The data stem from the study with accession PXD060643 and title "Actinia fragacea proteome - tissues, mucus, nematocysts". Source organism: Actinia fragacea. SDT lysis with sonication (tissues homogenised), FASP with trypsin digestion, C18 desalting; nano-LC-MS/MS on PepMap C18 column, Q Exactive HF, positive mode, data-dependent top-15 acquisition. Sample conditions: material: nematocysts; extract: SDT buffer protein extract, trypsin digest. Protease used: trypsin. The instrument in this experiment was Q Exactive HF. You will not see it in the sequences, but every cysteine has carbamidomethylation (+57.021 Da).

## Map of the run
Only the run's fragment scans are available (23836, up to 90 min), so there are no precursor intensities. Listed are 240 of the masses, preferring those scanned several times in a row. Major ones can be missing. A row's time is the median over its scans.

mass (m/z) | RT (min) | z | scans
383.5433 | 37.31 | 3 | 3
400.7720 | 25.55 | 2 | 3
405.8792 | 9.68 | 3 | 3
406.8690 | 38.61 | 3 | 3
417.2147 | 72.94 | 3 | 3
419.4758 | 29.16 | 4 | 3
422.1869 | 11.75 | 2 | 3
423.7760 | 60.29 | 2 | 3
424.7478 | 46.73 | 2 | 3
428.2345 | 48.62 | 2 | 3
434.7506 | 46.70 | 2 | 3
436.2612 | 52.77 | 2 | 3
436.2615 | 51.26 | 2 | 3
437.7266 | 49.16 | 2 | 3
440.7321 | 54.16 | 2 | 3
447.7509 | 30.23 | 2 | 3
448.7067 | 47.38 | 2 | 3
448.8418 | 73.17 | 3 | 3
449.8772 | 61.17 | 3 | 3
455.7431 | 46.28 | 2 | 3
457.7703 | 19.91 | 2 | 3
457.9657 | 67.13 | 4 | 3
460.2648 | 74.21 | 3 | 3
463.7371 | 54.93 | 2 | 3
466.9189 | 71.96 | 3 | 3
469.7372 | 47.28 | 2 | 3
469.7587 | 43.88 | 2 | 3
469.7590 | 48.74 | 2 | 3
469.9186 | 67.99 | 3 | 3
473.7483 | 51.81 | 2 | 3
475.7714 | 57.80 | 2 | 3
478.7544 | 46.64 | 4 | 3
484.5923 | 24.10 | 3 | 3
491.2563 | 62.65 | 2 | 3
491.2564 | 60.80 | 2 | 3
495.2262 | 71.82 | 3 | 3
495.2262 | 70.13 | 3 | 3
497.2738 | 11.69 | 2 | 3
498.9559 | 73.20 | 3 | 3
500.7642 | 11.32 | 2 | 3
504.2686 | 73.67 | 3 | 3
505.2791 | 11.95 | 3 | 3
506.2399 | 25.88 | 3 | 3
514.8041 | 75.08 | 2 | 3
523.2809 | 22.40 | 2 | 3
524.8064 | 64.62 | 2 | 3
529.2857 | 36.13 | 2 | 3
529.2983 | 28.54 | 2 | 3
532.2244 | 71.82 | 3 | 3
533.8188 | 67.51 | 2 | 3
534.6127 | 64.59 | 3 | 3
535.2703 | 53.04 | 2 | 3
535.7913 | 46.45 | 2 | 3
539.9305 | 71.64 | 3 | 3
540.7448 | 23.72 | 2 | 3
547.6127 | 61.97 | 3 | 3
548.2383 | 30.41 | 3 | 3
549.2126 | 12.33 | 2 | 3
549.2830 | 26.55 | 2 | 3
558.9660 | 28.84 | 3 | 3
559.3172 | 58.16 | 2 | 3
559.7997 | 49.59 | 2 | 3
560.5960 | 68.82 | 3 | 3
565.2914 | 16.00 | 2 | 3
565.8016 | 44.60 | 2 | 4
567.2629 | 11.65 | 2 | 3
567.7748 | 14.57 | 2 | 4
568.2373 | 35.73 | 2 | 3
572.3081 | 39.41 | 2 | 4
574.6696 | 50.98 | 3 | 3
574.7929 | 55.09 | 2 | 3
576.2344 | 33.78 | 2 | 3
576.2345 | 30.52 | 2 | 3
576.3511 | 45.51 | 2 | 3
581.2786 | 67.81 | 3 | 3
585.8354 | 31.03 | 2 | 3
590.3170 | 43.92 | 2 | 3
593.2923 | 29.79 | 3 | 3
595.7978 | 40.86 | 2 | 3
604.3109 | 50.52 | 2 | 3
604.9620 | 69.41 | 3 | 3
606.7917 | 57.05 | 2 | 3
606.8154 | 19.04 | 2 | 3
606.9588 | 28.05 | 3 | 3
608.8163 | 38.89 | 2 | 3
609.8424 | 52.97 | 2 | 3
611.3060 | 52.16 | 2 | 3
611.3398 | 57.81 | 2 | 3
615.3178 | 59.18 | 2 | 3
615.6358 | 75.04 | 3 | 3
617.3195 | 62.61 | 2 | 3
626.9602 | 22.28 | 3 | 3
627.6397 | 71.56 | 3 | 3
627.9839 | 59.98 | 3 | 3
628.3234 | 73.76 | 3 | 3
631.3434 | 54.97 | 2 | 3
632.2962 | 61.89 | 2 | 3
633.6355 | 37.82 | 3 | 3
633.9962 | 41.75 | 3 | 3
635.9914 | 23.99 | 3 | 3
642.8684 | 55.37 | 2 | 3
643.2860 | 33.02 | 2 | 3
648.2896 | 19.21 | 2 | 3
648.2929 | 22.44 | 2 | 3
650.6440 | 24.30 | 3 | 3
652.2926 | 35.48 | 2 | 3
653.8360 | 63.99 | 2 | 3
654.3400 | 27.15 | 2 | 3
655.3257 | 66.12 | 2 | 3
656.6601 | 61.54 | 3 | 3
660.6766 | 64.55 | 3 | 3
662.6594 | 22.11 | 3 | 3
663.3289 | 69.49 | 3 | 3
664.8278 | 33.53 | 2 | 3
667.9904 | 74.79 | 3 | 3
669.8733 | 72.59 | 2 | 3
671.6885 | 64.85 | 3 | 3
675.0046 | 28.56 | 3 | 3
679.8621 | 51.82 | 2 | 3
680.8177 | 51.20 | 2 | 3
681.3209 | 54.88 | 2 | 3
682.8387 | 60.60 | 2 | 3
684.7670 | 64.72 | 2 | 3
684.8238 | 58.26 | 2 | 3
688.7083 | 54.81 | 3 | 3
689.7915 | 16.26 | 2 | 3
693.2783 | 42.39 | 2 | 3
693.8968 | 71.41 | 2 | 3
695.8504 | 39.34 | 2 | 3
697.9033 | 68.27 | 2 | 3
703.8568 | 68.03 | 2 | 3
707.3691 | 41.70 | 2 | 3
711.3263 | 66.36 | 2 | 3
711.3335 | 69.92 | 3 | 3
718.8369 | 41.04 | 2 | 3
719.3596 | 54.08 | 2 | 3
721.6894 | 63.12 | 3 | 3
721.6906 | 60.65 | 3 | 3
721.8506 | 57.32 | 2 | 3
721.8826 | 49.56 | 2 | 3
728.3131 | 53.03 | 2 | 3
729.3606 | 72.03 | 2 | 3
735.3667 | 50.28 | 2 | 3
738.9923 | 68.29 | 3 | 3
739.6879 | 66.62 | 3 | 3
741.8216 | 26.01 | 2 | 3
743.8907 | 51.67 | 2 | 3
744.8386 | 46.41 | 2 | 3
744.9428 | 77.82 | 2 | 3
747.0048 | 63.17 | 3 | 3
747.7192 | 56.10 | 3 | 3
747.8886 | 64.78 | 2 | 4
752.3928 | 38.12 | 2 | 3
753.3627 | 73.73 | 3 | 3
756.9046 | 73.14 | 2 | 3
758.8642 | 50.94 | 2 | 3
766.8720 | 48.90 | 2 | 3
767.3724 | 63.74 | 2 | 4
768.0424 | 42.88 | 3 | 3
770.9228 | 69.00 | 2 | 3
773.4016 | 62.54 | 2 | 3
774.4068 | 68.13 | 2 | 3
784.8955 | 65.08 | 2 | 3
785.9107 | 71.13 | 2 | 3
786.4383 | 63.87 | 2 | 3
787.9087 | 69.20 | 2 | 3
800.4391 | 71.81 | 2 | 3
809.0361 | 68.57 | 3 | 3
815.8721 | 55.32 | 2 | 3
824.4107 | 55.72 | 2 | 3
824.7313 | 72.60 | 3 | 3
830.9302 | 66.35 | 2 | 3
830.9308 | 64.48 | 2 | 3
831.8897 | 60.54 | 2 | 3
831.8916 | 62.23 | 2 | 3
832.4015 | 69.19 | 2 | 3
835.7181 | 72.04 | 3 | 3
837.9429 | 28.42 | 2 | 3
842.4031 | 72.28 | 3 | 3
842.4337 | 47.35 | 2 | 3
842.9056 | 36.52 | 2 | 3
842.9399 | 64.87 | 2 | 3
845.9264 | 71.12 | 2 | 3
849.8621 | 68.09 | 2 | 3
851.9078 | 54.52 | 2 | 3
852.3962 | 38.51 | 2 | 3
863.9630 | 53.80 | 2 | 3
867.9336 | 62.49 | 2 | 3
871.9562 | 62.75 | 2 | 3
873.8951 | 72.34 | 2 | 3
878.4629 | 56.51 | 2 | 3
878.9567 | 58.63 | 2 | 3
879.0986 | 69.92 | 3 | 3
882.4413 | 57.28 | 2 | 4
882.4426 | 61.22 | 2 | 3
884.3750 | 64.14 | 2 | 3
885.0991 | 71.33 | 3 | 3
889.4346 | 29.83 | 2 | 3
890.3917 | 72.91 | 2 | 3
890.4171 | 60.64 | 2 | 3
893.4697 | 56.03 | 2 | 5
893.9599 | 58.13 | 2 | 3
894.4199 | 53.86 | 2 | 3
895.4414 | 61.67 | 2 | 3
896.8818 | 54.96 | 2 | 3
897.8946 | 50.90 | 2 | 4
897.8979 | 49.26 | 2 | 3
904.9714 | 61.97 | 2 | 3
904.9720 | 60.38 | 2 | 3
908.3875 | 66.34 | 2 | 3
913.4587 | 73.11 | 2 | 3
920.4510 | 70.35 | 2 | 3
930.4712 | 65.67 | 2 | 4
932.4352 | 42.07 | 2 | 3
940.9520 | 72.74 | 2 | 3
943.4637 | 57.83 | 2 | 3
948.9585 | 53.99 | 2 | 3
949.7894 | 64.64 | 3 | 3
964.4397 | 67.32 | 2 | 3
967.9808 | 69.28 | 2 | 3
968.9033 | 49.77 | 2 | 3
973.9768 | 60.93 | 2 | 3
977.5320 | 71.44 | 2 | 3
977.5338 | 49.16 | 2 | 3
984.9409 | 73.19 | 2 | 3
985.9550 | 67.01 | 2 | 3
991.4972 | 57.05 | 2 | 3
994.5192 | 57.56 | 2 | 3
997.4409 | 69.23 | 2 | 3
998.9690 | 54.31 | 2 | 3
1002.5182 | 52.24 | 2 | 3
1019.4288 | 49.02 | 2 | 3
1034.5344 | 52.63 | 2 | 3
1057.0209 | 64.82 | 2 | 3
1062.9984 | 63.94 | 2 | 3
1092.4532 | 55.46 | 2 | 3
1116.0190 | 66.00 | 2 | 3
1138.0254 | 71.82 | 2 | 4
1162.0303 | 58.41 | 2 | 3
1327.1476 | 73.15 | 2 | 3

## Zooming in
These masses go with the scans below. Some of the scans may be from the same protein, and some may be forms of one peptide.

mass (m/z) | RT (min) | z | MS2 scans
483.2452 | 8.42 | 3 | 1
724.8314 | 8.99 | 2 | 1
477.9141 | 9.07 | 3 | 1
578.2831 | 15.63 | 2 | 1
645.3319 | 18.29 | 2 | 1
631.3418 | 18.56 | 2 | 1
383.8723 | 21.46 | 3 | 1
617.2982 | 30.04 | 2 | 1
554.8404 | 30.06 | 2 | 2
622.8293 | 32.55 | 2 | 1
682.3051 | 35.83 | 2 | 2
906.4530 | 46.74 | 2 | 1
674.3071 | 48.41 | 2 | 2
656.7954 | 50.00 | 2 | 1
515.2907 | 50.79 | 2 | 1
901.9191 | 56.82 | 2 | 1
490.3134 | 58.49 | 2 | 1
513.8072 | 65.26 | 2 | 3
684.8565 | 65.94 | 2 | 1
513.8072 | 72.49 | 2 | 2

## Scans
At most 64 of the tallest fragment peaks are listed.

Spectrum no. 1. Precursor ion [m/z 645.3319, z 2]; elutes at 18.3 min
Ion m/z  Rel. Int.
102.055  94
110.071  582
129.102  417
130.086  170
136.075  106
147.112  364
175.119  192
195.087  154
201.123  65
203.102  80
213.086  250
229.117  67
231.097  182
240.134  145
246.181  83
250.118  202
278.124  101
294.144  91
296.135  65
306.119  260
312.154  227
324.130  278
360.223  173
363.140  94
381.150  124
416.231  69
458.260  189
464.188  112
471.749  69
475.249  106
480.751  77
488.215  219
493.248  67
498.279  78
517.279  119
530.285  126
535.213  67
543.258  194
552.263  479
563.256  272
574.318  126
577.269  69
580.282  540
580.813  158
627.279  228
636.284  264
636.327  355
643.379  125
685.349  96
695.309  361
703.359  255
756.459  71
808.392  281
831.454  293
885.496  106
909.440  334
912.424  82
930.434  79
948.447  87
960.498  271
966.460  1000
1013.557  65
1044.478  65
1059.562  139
Ions assigned: y1 (147.11), y2 (246.18), y3 (360.22), y4 (475.25), y5 (574.32), y6 (703.36), y7 (831.45), y7++ (416.23), y8 (960.50), y8++ (480.75), y9 (1059.56), y9++ (530.29), y10++ (580.81), b2 (231.10), b8 (930.43), b9 (1044.48), y1-H2O (129.10), y1-NH3 (130.09), y6-H2O (685.35), y8-H2O++ (471.75), b2-H2O (213.09), b3-H2O (312.15), b8-H2O (912.42), a1 (102.06), a2 (203.10), prec-H2O++ (636.33), int(TVEK) (458.26)
Likeliest peptide: ETVEKEVDNVK
Reliability: 0.99
Apparently also in the isolation window: EGHGTIDSGNFR (2+, m/z 645.30): y1 (175.12), b3 (324.13), b4 (381.15), y4 (493.25), y5 (580.28), y6 (695.31), y7 (808.39), y8 (909.44), y9 (966.46)

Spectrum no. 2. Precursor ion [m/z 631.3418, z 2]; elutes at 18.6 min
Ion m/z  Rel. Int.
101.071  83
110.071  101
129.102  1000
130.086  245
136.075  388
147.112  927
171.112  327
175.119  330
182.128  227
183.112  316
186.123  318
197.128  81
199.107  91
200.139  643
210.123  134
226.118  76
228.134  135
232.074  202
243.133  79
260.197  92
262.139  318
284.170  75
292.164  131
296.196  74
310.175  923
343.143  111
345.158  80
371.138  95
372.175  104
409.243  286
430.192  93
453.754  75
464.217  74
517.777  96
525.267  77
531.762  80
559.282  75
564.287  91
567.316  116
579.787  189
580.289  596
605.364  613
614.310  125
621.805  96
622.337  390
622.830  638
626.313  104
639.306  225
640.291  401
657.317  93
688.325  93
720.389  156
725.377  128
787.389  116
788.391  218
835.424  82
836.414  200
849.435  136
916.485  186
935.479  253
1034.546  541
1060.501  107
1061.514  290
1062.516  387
Ions assigned: y1 (147.11), y2 (310.18), y3 (409.24), y5 (605.36), y6 (720.39), y7 (849.44), y9 (1034.55), y9++ (517.78), y10++ (567.32), b2 (228.13), b6 (657.32), y1-H2O (129.10), y1-NH3 (130.09), y2-H2O (292.16), b2-H2O (210.12), b5-NH3 (525.27), b6-H2O (639.31), b6-NH3 (640.29), b8-H2O (835.42), b8-NH3 (836.41), b9-NH3 (935.48), a1 (101.07), a2 (200.14), prec-H2O++ (622.34), prec-NH3++ (622.83), int(GK) (186.12), int(PV) (197.13), int(PVV) (296.20), int(GKED) (430.19), immonium Y (136.08)
Likeliest peptide: QVGKEDPVVYK
Reliability: 0.99

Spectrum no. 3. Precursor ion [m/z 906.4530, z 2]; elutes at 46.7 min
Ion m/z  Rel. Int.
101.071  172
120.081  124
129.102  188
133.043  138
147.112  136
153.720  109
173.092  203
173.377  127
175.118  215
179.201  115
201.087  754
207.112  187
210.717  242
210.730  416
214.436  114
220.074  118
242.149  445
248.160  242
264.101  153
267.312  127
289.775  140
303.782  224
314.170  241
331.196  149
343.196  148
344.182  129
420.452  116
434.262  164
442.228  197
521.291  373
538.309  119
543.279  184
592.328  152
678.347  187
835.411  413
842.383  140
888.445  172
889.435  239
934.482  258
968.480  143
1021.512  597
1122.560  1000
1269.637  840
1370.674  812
Ions assigned: y1 (147.11), y2 (248.16), y4 (434.26), y5 (521.29), y6 (592.33), y8 (835.41), y9 (934.48), y10 (1021.51), y11 (1122.56), y12 (1269.64), y13 (1370.67), b2 (201.09), b3 (314.17), b4 (442.23), b5 (543.28), y1-H2O (129.10), a2 (173.09), int(LQ) (242.15), int(LQT) (343.20), immonium Q (101.07), immonium F (120.08)
Likeliest peptide: AELQTFTSVNEASSVTK
Reliability: 0.99

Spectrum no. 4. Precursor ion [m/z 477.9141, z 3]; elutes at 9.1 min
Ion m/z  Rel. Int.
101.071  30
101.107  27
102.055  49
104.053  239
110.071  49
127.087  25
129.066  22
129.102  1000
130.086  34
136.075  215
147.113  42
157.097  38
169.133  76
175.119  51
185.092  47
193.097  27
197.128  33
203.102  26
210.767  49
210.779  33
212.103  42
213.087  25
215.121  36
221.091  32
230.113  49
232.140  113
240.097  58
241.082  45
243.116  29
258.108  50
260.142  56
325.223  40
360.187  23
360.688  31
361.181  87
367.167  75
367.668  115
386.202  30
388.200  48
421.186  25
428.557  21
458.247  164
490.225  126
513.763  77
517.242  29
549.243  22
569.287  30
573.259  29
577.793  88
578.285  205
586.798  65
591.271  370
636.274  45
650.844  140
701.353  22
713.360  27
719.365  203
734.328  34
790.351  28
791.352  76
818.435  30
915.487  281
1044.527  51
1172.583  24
Ions assigned: y1 (175.12), y2 (232.14), y3 (361.18), y4 (490.23), y5 (591.27), y6 (719.37), y6++ (360.19), y7 (818.44), y8 (915.49), y8++ (458.25), y9 (1044.53), y10 (1172.58), y10++ (586.80), y11++ (650.84), b2 (260.14), b3 (388.20), b4 (517.24), b6 (713.36), y5-H2O (573.26), y6-H2O (701.35), y9-H2O++ (513.76), y10-H2O++ (577.79), y10-NH3++ (578.29), b2-NH3 (243.12), int(PV-CO) (169.13), int(PV) (197.13), int(QE-CO) (230.11), int(QE-H2O) (240.10), int(QE) (258.11), int(PVK) (325.22), int(KQE) (386.20), immonium Q (101.07), immonium K (101.11), immonium E (102.06), immonium M (104.05)
Likeliest peptide: MKQEPVKTEEGR
Reliability: 0.99

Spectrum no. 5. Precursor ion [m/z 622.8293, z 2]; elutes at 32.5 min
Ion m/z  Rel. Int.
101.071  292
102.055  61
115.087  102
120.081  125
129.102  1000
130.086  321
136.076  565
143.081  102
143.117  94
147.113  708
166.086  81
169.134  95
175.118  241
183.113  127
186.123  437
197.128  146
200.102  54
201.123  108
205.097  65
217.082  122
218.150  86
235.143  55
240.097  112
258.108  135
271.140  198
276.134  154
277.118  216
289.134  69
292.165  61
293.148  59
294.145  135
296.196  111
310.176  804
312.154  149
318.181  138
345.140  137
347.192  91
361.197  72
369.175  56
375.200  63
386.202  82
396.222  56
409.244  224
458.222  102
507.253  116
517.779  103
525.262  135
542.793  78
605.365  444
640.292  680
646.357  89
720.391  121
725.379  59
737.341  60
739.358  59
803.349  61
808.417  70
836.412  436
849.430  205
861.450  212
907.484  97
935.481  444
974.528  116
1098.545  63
Against scan 2, the neutral mass is about 17.03 Da lighter. Recurring here: scan 2's y1, y2, y3, y5, y6, y7 and y9++. Shifted by that mass: that scan's b6 to 640.29.
Ions assigned: y1 (147.11), y2 (310.18), y3 (409.24), y5 (605.37), y6 (720.39), y7 (849.43), y9++ (517.78), b4 (396.22), b5 (525.26), b6 (640.29), b7 (737.34), b7++ (369.18), b8 (836.41), b9 (935.48), b10 (1098.55), y1-H2O (129.10), y1-NH3 (130.09), y2-H2O (292.17), y2-NH3 (293.15), b5-H2O (507.25), a2 (183.11), a8 (808.42), a9 (907.48), int(PV-CO) (169.13), int(GK) (186.12), int(PV) (197.13), int(PVV) (296.20), int(DPV) (312.15), immonium Q (101.07), immonium E (102.06), immonium Y (136.08)
Likeliest peptide: [-17.0265]-QVGKEDPVVYK
Reliability: 0.99

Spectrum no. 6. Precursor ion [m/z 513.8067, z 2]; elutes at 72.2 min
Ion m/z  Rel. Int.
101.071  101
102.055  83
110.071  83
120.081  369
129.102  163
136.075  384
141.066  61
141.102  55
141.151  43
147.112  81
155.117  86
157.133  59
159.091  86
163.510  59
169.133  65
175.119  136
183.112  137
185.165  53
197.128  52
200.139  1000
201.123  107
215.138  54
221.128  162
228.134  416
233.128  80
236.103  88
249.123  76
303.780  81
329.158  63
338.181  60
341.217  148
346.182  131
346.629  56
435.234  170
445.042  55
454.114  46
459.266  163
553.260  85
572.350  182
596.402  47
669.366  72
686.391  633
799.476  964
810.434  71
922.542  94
Ions assigned: y1 (175.12), y3 (346.18), y4 (459.27), y5 (572.35), y6 (686.39), y7 (799.48), b2 (228.13), b3 (341.22), y3-NH3 (329.16), y6-NH3 (669.37), a2 (200.14)
Likeliest peptide: NIINILNGR
Reliability: 0.99

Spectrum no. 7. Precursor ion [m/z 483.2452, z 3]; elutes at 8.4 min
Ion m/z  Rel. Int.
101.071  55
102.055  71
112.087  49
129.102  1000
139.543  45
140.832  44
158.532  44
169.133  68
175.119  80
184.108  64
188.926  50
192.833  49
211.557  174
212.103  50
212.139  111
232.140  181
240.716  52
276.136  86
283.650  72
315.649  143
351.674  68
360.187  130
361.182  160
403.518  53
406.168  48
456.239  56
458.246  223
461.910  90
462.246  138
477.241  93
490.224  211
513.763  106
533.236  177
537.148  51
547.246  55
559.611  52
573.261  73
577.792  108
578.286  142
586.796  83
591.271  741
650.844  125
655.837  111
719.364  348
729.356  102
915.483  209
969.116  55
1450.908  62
Relative to scan 4, the neutral mass is about 15.99 Da heavier. Shared peaks include that scan's y4, y5, y6, y6++, y8, y8++, y10++ and y11++. Shifted by that mass: that scan's b2 to 276.14, b4 to 533.24, b6 to 729.36.
Ions assigned: y1 (175.12), y2 (232.14), y3 (361.18), y4 (490.22), y5 (591.27), y6 (719.36), y6++ (360.19), y8 (915.48), y8++ (458.25), y10++ (586.80), y11++ (650.84), b2 (276.14), b4 (533.24), b5++ (315.65), b6 (729.36), y5-H2O (573.26), y6-NH3++ (351.67), y9-H2O++ (513.76), y10-H2O++ (577.79), y10-NH3++ (578.29), b2-CH4SO (212.14), prec-CH4SO+++ (461.91), prec-H2O+++ (477.24), immonium Q (101.07), immonium E (102.06), immonium R-NH3 (112.09), prec-CH4SO+++ 13C (462.25)
Likeliest peptide: M[+15.9949]KQEPVKTEEGR
Reliability: 0.99

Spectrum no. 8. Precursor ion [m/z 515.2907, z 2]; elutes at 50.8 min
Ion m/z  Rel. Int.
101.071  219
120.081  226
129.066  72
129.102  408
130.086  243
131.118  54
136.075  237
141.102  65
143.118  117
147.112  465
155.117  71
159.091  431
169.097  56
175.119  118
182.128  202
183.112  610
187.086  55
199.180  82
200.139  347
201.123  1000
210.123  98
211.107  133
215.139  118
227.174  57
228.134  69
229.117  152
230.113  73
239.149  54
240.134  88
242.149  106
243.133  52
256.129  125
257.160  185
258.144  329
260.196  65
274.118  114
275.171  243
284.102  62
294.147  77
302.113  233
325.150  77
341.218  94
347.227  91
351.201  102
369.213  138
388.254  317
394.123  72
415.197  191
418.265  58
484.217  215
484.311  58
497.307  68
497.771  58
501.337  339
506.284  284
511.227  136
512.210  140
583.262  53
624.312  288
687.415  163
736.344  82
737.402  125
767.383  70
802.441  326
Ions assigned: y1 (147.11), y2 (275.17), y3 (388.25), y4 (501.34), y5 (687.42), y6 (802.44), b2 (228.13), y1-H2O (129.10), y1-NH3 (130.09), y2-H2O (257.16), y2-NH3 (258.14), y4-NH3 (484.31), b2-H2O (210.12), b2-NH3 (211.11), b3-H2O (325.15), b4-H2O (511.23), b4-NH3 (512.21), b5-H2O (624.31), b6-H2O (737.40), a1 (101.07), a2 (200.14), prec-H2O++ (506.28), int(LL-CO) (199.18), int(LL) (227.17), int(LQ) (242.15), int(DW-CO) (274.12), int(DW) (302.11), int(DWL) (415.20), immonium W (159.09)
Likeliest peptide: QVDWLLQK
Reliability: 0.99

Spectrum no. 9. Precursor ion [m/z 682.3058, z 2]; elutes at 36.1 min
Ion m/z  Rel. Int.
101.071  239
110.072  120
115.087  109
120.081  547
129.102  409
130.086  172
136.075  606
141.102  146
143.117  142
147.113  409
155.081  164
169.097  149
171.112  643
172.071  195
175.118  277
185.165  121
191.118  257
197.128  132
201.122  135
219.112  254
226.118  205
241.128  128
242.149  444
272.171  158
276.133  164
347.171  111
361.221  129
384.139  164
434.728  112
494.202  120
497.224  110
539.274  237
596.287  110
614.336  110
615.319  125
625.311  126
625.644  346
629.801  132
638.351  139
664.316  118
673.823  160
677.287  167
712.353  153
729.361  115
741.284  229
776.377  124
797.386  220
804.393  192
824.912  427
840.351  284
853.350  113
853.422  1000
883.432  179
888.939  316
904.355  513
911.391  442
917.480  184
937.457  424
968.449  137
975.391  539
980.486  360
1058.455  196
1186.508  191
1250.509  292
Ions assigned: y1 (147.11), y6 (741.28), y7 (904.36), y8 (975.39), y11 (1250.51), b2 (171.11), b3 (242.15), y1-H2O (129.10), y1-NH3 (130.09), y2-NH3 (201.12), y6-CH4SO (677.29), y7-CH4SO (840.35), y8-CH4SO (911.39), y9-CH4SO (1058.46), a2 (143.12), int(GAF) (276.13), int(GAFA) (347.17), immonium F (120.08), immonium Y (136.08)
Likeliest peptide: IGAFAYM[+15.9949]ECSAK
Reliability: 0.99

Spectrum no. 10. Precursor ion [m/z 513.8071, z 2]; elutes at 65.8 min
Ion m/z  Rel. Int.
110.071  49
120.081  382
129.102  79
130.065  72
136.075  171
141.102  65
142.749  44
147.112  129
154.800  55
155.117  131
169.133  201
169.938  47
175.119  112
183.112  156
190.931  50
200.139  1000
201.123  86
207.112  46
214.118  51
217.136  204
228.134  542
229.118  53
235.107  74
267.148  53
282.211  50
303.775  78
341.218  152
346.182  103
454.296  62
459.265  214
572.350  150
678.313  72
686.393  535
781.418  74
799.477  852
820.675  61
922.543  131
The same precursor as scan 6, but 6 min earlier. The peaks in common include that scan's b2, b3, y1, y3, y4, y5, y6 and y7.
Ions assigned: y1 (175.12), y3 (346.18), y4 (459.27), y5 (572.35), y6 (686.39), y7 (799.48), b2 (228.13), b3 (341.22), a2 (200.14)
Likeliest peptide: NIINILNGR
Reliability: 0.99

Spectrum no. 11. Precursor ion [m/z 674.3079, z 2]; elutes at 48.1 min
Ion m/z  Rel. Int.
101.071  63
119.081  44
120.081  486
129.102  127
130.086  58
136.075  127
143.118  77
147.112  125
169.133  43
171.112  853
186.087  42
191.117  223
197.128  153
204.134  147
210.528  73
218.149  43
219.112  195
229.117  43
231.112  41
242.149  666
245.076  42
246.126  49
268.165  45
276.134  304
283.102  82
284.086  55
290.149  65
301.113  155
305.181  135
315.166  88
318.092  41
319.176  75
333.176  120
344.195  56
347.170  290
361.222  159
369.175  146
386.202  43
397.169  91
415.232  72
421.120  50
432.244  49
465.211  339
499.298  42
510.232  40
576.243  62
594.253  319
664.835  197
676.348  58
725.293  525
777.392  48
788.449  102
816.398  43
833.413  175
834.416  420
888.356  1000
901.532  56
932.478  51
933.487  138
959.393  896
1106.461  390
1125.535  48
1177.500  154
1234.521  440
Relative to scan 9, the neutral mass is about 16.00 Da lighter. Recurring here: scan 9's b2, b3 and y1. Shifted by that mass: that scan's y6 to 725.29, y7 to 888.36, y8 to 959.39, y11 to 1234.52.
Ions assigned: y1 (147.11), y2 (218.15), y3 (305.18), y4 (465.21), y5 (594.25), y6 (725.29), y7 (888.36), y8 (959.39), y9 (1106.46), y10 (1177.50), y11 (1234.52), b2 (171.11), b3 (242.15), y1-H2O (129.10), y1-NH3 (130.09), y5-H2O (576.24), a2 (143.12), int(AF-CO) (191.12), int(AF) (219.11), int(GAF) (276.13), int(AFA) (290.15), int(GAFA) (347.17), int(MEC) (421.12), immonium F (120.08), immonium Y (136.08)
Likeliest peptide: IGAFAYMECSAK
Reliability: 0.99
Apparently also in the isolation window: QGDLVGTGWVEGK (2+, m/z 673.34): b2 (186.09), y2 (204.13), b3 (301.11), y3 (333.18), y4 (432.24), y8 (833.41), y9 (932.48)

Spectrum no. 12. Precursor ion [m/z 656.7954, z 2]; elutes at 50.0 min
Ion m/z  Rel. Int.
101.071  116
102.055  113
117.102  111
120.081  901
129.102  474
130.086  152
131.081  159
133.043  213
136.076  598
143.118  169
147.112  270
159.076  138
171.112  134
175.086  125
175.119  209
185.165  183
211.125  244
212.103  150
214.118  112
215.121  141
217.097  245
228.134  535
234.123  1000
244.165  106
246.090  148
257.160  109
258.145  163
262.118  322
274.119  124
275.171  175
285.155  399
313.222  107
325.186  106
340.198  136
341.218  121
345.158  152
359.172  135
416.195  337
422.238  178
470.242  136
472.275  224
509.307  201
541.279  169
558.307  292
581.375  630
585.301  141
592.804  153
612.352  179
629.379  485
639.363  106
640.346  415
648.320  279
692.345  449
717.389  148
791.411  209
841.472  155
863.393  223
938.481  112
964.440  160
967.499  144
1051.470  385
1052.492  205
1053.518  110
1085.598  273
Ions assigned: y1 (147.11), y2 (275.17), y3 (422.24), y4 (585.30), y6 (863.39), y7 (964.44), y8 (1051.47), b2 (262.12), y1-H2O (129.10), y1-NH3 (130.09), y2-H2O (257.16), y2-NH3 (258.15), a2 (234.12), immonium Q (101.07), immonium F (120.08), immonium Y (136.08)
Likeliest peptide: NFSTYDYFQK
Reliability: 0.99

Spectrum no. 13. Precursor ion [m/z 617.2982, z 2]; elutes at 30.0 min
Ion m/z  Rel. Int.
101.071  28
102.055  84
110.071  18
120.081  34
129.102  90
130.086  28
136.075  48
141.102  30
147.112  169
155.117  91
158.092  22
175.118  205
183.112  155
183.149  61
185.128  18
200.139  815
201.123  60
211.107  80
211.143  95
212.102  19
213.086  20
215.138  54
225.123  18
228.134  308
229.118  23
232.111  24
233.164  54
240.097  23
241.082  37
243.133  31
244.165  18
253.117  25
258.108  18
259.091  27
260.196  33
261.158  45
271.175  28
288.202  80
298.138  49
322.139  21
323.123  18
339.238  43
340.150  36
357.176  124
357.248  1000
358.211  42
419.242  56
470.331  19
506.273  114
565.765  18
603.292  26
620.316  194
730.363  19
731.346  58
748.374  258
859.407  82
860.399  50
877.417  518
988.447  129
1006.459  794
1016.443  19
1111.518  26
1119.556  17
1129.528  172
Ions assigned: y1 (175.12), y2 (288.20), y3 (419.24), y4 (506.27), y5 (620.32), y6 (748.37), y7 (877.42), y8 (1006.46), b2 (228.13), b3 (357.18), y1-NH3 (158.09), y2-NH3 (271.18), y5-NH3 (603.29), y6-H2O (730.36), y6-NH3 (731.35), y7-H2O (859.41), y8-H2O (988.45), b2-NH3 (211.11), b3-NH3 (340.15), a2 (200.14), int(LE-CO) (215.14), int(LE-H2O) (225.12), int(EQ-H2O) (240.10), int(EE-H2O) (241.08), int(LE) (243.13), int(EQ) (258.11), int(EE) (259.09), immonium Q (101.07), immonium E (102.06)
Likeliest peptide: NLEEQNSMLR
Reliability: 0.99

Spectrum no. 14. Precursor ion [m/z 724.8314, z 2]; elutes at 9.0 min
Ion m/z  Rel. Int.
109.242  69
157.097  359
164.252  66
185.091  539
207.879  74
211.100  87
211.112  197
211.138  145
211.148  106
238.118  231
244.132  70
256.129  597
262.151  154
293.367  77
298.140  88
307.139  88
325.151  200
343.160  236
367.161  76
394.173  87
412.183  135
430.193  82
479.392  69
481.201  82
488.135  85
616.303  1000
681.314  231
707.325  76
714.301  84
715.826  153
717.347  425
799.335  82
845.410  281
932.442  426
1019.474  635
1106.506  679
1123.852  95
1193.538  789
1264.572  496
Ions assigned: y2 (262.15), y5 (616.30), y6 (717.35), y7 (845.41), y8 (932.44), y9 (1019.47), y10 (1106.51), y11 (1193.54), y12 (1264.57), y13++ (681.31), b2 (185.09), b3 (256.13), b4 (343.16), b5 (430.19), b3-H2O (238.12), b4-H2O (325.15), b5-H2O (412.18), b8-H2O (714.30), a2 (157.10), prec-H2O++ (715.83)
Likeliest peptide: SPASSSSQTPEQSR
Reliability: 0.99

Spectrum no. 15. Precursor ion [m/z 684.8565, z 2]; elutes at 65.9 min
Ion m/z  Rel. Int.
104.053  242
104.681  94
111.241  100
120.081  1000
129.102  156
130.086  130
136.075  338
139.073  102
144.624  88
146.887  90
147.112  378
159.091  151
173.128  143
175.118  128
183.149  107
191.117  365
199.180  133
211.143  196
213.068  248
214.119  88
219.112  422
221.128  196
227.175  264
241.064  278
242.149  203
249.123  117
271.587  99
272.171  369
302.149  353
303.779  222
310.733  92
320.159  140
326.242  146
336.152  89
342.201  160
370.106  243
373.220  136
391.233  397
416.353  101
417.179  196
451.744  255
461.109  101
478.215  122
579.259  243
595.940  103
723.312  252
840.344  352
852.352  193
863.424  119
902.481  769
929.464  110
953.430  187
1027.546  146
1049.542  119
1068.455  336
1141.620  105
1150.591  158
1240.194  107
Ions assigned: y1 (147.11), y4 (478.22), y5 (579.26), y8 (902.48), y8++ (451.74), y9 (1049.54), y10 (1150.59), b2 (219.11), b3 (320.16), y1-H2O (129.10), y1-NH3 (130.09), b3-H2O (302.15), a2 (191.12), immonium F (120.08)
Likeliest peptide: FATFPLLTSDEK
Reliability: 0.99

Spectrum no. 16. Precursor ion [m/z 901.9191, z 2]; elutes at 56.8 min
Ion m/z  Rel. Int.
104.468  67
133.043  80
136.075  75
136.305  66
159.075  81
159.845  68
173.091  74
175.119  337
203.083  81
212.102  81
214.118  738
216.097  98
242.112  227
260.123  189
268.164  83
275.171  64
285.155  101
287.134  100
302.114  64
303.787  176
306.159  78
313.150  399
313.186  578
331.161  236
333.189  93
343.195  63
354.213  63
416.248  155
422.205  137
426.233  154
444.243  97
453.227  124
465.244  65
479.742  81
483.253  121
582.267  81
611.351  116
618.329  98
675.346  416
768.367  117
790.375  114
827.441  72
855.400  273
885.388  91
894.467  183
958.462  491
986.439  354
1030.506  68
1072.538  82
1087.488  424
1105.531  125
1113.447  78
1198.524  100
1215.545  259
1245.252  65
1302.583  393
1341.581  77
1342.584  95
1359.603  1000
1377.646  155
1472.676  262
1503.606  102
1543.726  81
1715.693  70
Ions assigned: y1 (175.12), y2 (306.16), y3 (453.23), y4 (582.27), y6 (768.37), y7 (855.40), y8 (986.44), y9 (1087.49), y10 (1215.55), y11 (1302.58), y12 (1359.60), y13 (1472.68), y14 (1543.73), b2 (159.08), b3 (260.12), b4 (331.16), b5 (444.24), y10-NH3 (1198.52), y12-H2O (1341.58), y12-NH3 (1342.58), b3-H2O (242.11), b4-H2O (313.15), b5-H2O (426.23), b6-H2O (483.25), a5 (416.25), int(TA) (173.09), int(SQ) (216.10), int(GTAI) (343.20)
Likeliest peptide: TGTAIGSQTMSSVEFMR
Reliability: 0.90

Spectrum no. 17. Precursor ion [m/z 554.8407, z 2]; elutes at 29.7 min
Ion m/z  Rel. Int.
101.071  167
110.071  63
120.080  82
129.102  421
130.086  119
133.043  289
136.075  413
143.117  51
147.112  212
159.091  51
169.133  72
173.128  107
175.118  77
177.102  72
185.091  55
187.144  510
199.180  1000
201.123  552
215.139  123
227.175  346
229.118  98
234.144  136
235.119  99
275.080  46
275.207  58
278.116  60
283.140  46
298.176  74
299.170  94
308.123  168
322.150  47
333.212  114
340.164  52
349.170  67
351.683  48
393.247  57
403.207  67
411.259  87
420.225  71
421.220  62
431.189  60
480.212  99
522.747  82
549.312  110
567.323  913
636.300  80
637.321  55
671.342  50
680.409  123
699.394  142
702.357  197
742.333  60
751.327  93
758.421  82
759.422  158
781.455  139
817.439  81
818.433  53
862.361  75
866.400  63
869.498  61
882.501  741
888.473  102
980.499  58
Ions assigned: y1 (147.11), y3 (333.21), y5 (567.32), y6 (680.41), y7 (781.46), y8 (882.50), b2 (227.18), y1-H2O (129.10), y1-NH3 (130.09), y5-H2O (549.31), b4-H2O (411.26), a2 (199.18), int(PHS) (322.15), int(PHSV) (421.22), immonium H (110.07)
Likeliest peptide: LITTIPHSVK
Reliability: 0.98

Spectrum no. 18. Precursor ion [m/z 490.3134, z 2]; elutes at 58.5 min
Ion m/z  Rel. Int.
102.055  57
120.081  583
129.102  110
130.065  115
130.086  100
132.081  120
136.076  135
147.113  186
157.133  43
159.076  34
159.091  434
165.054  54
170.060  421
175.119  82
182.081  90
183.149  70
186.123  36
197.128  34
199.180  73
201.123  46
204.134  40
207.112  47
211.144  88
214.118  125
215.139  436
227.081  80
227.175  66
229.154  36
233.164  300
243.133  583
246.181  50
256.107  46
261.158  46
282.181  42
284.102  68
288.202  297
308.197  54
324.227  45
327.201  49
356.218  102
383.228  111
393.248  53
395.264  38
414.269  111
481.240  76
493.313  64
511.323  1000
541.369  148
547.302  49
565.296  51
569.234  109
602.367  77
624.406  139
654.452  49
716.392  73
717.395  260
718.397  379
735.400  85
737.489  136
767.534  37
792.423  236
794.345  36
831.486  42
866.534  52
Ions assigned: y1 (147.11), y2 (204.13), y4 (414.27), y5 (511.32), y6 (624.41), y7 (737.49), y8 (866.53), b2 (243.13), b3 (356.22), y1-H2O (129.10), y1-NH3 (130.09), y2-H2O (186.12), a2 (215.14), int(LPP) (308.20), int(ILP) (324.23), immonium E (102.06)
Likeliest peptide: LEILPPLGK
Reliability: 0.99

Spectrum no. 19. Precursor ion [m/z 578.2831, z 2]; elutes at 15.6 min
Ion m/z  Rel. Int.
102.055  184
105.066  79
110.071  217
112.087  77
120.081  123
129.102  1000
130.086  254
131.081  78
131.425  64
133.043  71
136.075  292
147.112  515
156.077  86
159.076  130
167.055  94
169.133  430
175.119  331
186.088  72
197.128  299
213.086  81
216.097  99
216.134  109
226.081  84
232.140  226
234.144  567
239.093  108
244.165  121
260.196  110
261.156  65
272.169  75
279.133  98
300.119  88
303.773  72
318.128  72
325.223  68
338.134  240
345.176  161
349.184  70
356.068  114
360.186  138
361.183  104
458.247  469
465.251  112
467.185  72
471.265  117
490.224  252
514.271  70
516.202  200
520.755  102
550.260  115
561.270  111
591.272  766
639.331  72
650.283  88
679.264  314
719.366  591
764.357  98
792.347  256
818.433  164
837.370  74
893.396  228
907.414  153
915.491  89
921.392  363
Relative to scan 4, this peptide measures about 276.17 Da lighter. The peaks in common include that scan's y3, y4, y5, y6, y6++, y7, y8 and y8++.
Ions assigned: y1 (175.12), y2 (232.14), y3 (361.18), y4 (490.22), y5 (591.27), y6 (719.37), y6++ (360.19), y7 (818.43), y8 (915.49), y8++ (458.25), b3 (338.13), a2 (213.09), int(PVK) (325.22), immonium E (102.06), immonium R-NH3 (112.09)
Likeliest peptide: [-17.0265]-QEPVKTEEGR
Reliability: 0.99

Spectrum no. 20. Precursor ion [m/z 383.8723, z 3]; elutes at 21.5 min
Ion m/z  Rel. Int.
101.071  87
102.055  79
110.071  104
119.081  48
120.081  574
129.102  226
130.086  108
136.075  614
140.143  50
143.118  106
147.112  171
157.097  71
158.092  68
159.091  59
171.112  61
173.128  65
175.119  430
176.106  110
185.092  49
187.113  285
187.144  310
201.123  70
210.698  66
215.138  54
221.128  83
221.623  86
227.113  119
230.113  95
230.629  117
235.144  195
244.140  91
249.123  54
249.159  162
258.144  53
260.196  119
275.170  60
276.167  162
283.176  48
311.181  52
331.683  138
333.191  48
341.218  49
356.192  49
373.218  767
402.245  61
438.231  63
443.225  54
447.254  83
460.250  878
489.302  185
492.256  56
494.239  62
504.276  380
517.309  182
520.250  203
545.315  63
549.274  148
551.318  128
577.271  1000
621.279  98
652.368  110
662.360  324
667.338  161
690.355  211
Ions assigned: y1 (175.12), y2 (276.17), y3 (373.22), y3++ (187.11), y4 (460.25), y4++ (230.63), b2 (244.14), b4 (520.25), b5 (577.27), b6 (690.36), y1-NH3 (158.09), y3-NH3 (356.19), y4-NH3 (443.23), y4-H2O++ (221.62), b2-NH3 (227.11), a4 (492.26), a5 (549.27), a6 (662.36), int(GI-CO) (143.12), int(SP-CO) (157.10), int(GI) (171.11), int(IS-CO) (173.13), int(SP) (185.09), int(IS) (201.12), int(GIS) (258.14), immonium E (102.06), immonium F (120.08)
Likeliest peptide: SRFEGISPTR
Reliability: 0.99

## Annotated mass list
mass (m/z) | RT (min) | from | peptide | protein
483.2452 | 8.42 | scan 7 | M[+15.9949]KQEPVKTEEGR | Ras-like GTP-binding protein RHO (A0A6P8IVC8)
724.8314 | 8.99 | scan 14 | SPASSSSQTPEQSR | Lamin-A-like isoform X2 (A0A6P8IXY5)
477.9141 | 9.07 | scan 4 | MKQEPVKTEEGR | Ras-like GTP-binding protein RHO (A0A6P8IVC8)
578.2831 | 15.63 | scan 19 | [-17.0265]-QEPVKTEEGR | Ras-like GTP-binding protein RHO (A0A6P8IVC8)
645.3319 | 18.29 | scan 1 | ETVEKEVDNVK | Lamin-A-like isoform X2 (A0A6P8IXY5)
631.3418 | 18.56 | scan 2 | QVGKEDPVVYK | Lamin-A-like isoform X2 (A0A6P8IXY5)
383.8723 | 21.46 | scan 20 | SRFEGISPTR | Lamin-A-like isoform X2 (A0A6P8IXY5)
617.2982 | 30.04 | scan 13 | NLEEQNSMLR | Lamin-A-like isoform X2 (A0A6P8IXY5)
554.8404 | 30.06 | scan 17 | LITTIPHSVK | Uncharacterized protein LOC116289187 (A0A6P8H6A5)
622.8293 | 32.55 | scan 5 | [-17.0265]-QVGKEDPVVYK | Lamin-A-like isoform X2 (A0A6P8IXY5)
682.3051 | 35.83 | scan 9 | IGAFAYM[+15.9949]ECSAK | Ras-like GTP-binding protein RHO (A0A6P8IVC8)
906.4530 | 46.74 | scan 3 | AELQTFTSVNEASSVTK | Uncharacterized protein LOC116306573 (A0A6P8J3B7)
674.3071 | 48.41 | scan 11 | IGAFAYMECSAK | Ras-like GTP-binding protein RHO (A0A6P8IVC8)
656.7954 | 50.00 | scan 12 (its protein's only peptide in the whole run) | NFSTYDYFQK | Uncharacterized protein LOC116305597 (A0A6P8IWC7) (rests on one peptide)
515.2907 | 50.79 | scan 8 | QVDWLLQK | Calretinin-like isoform X1 (A0A6P8IY05)
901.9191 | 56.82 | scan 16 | TGTAIGSQTMSSVEFMR | Calretinin-like isoform X1 (A0A6P8IY05)
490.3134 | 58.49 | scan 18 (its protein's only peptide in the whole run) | LEILPPLGK | Synembryn-A-like (A0A6P8I1D7) (rests on one peptide)
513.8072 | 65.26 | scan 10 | NIINILNGR | Uncharacterized protein LOC116289187 (A0A6P8H6A5)
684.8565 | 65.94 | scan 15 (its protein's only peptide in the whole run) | FATFPLLTSDEK | non-specific serine/threonine protein kinase (A0A6P8IP53) (rests on one peptide)
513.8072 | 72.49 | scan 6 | NIINILNGR | Uncharacterized protein LOC116289187 (A0A6P8H6A5)

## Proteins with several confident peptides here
- Scans 1, 2, 5, 13, 14 and 20: 5 peptides of Lamin-A-like isoform X2 (LOC116306100, A0A6P8IXY5, Actinia tenebrosa). These scans cover residues 7-30, 56-65, 73-83 and 472-482 of its 573 residues.
- Scans 4, 7, 9, 11 and 19: 3 peptides of Ras-like GTP-binding protein RHO (LOC116305465, A0A6P8IVC8, Actinia tenebrosa). These scans cover residues 134-145 and 151-162 of its 192 residues.
- Scans 6, 10 and 17: 2 peptides of Uncharacterized protein LOC116289187 (LOC116289187, A0A6P8H6A5, Actinia tenebrosa). These scans cover residues 111-120 and 127-135 of its 137 residues.
- Scans 8 and 16: 2 peptides of Calretinin-like isoform X1 (LOC116306418, A0A6P8IY05, Actinia tenebrosa). These scans cover residues 143-159 and 202-209 of its 331 residues.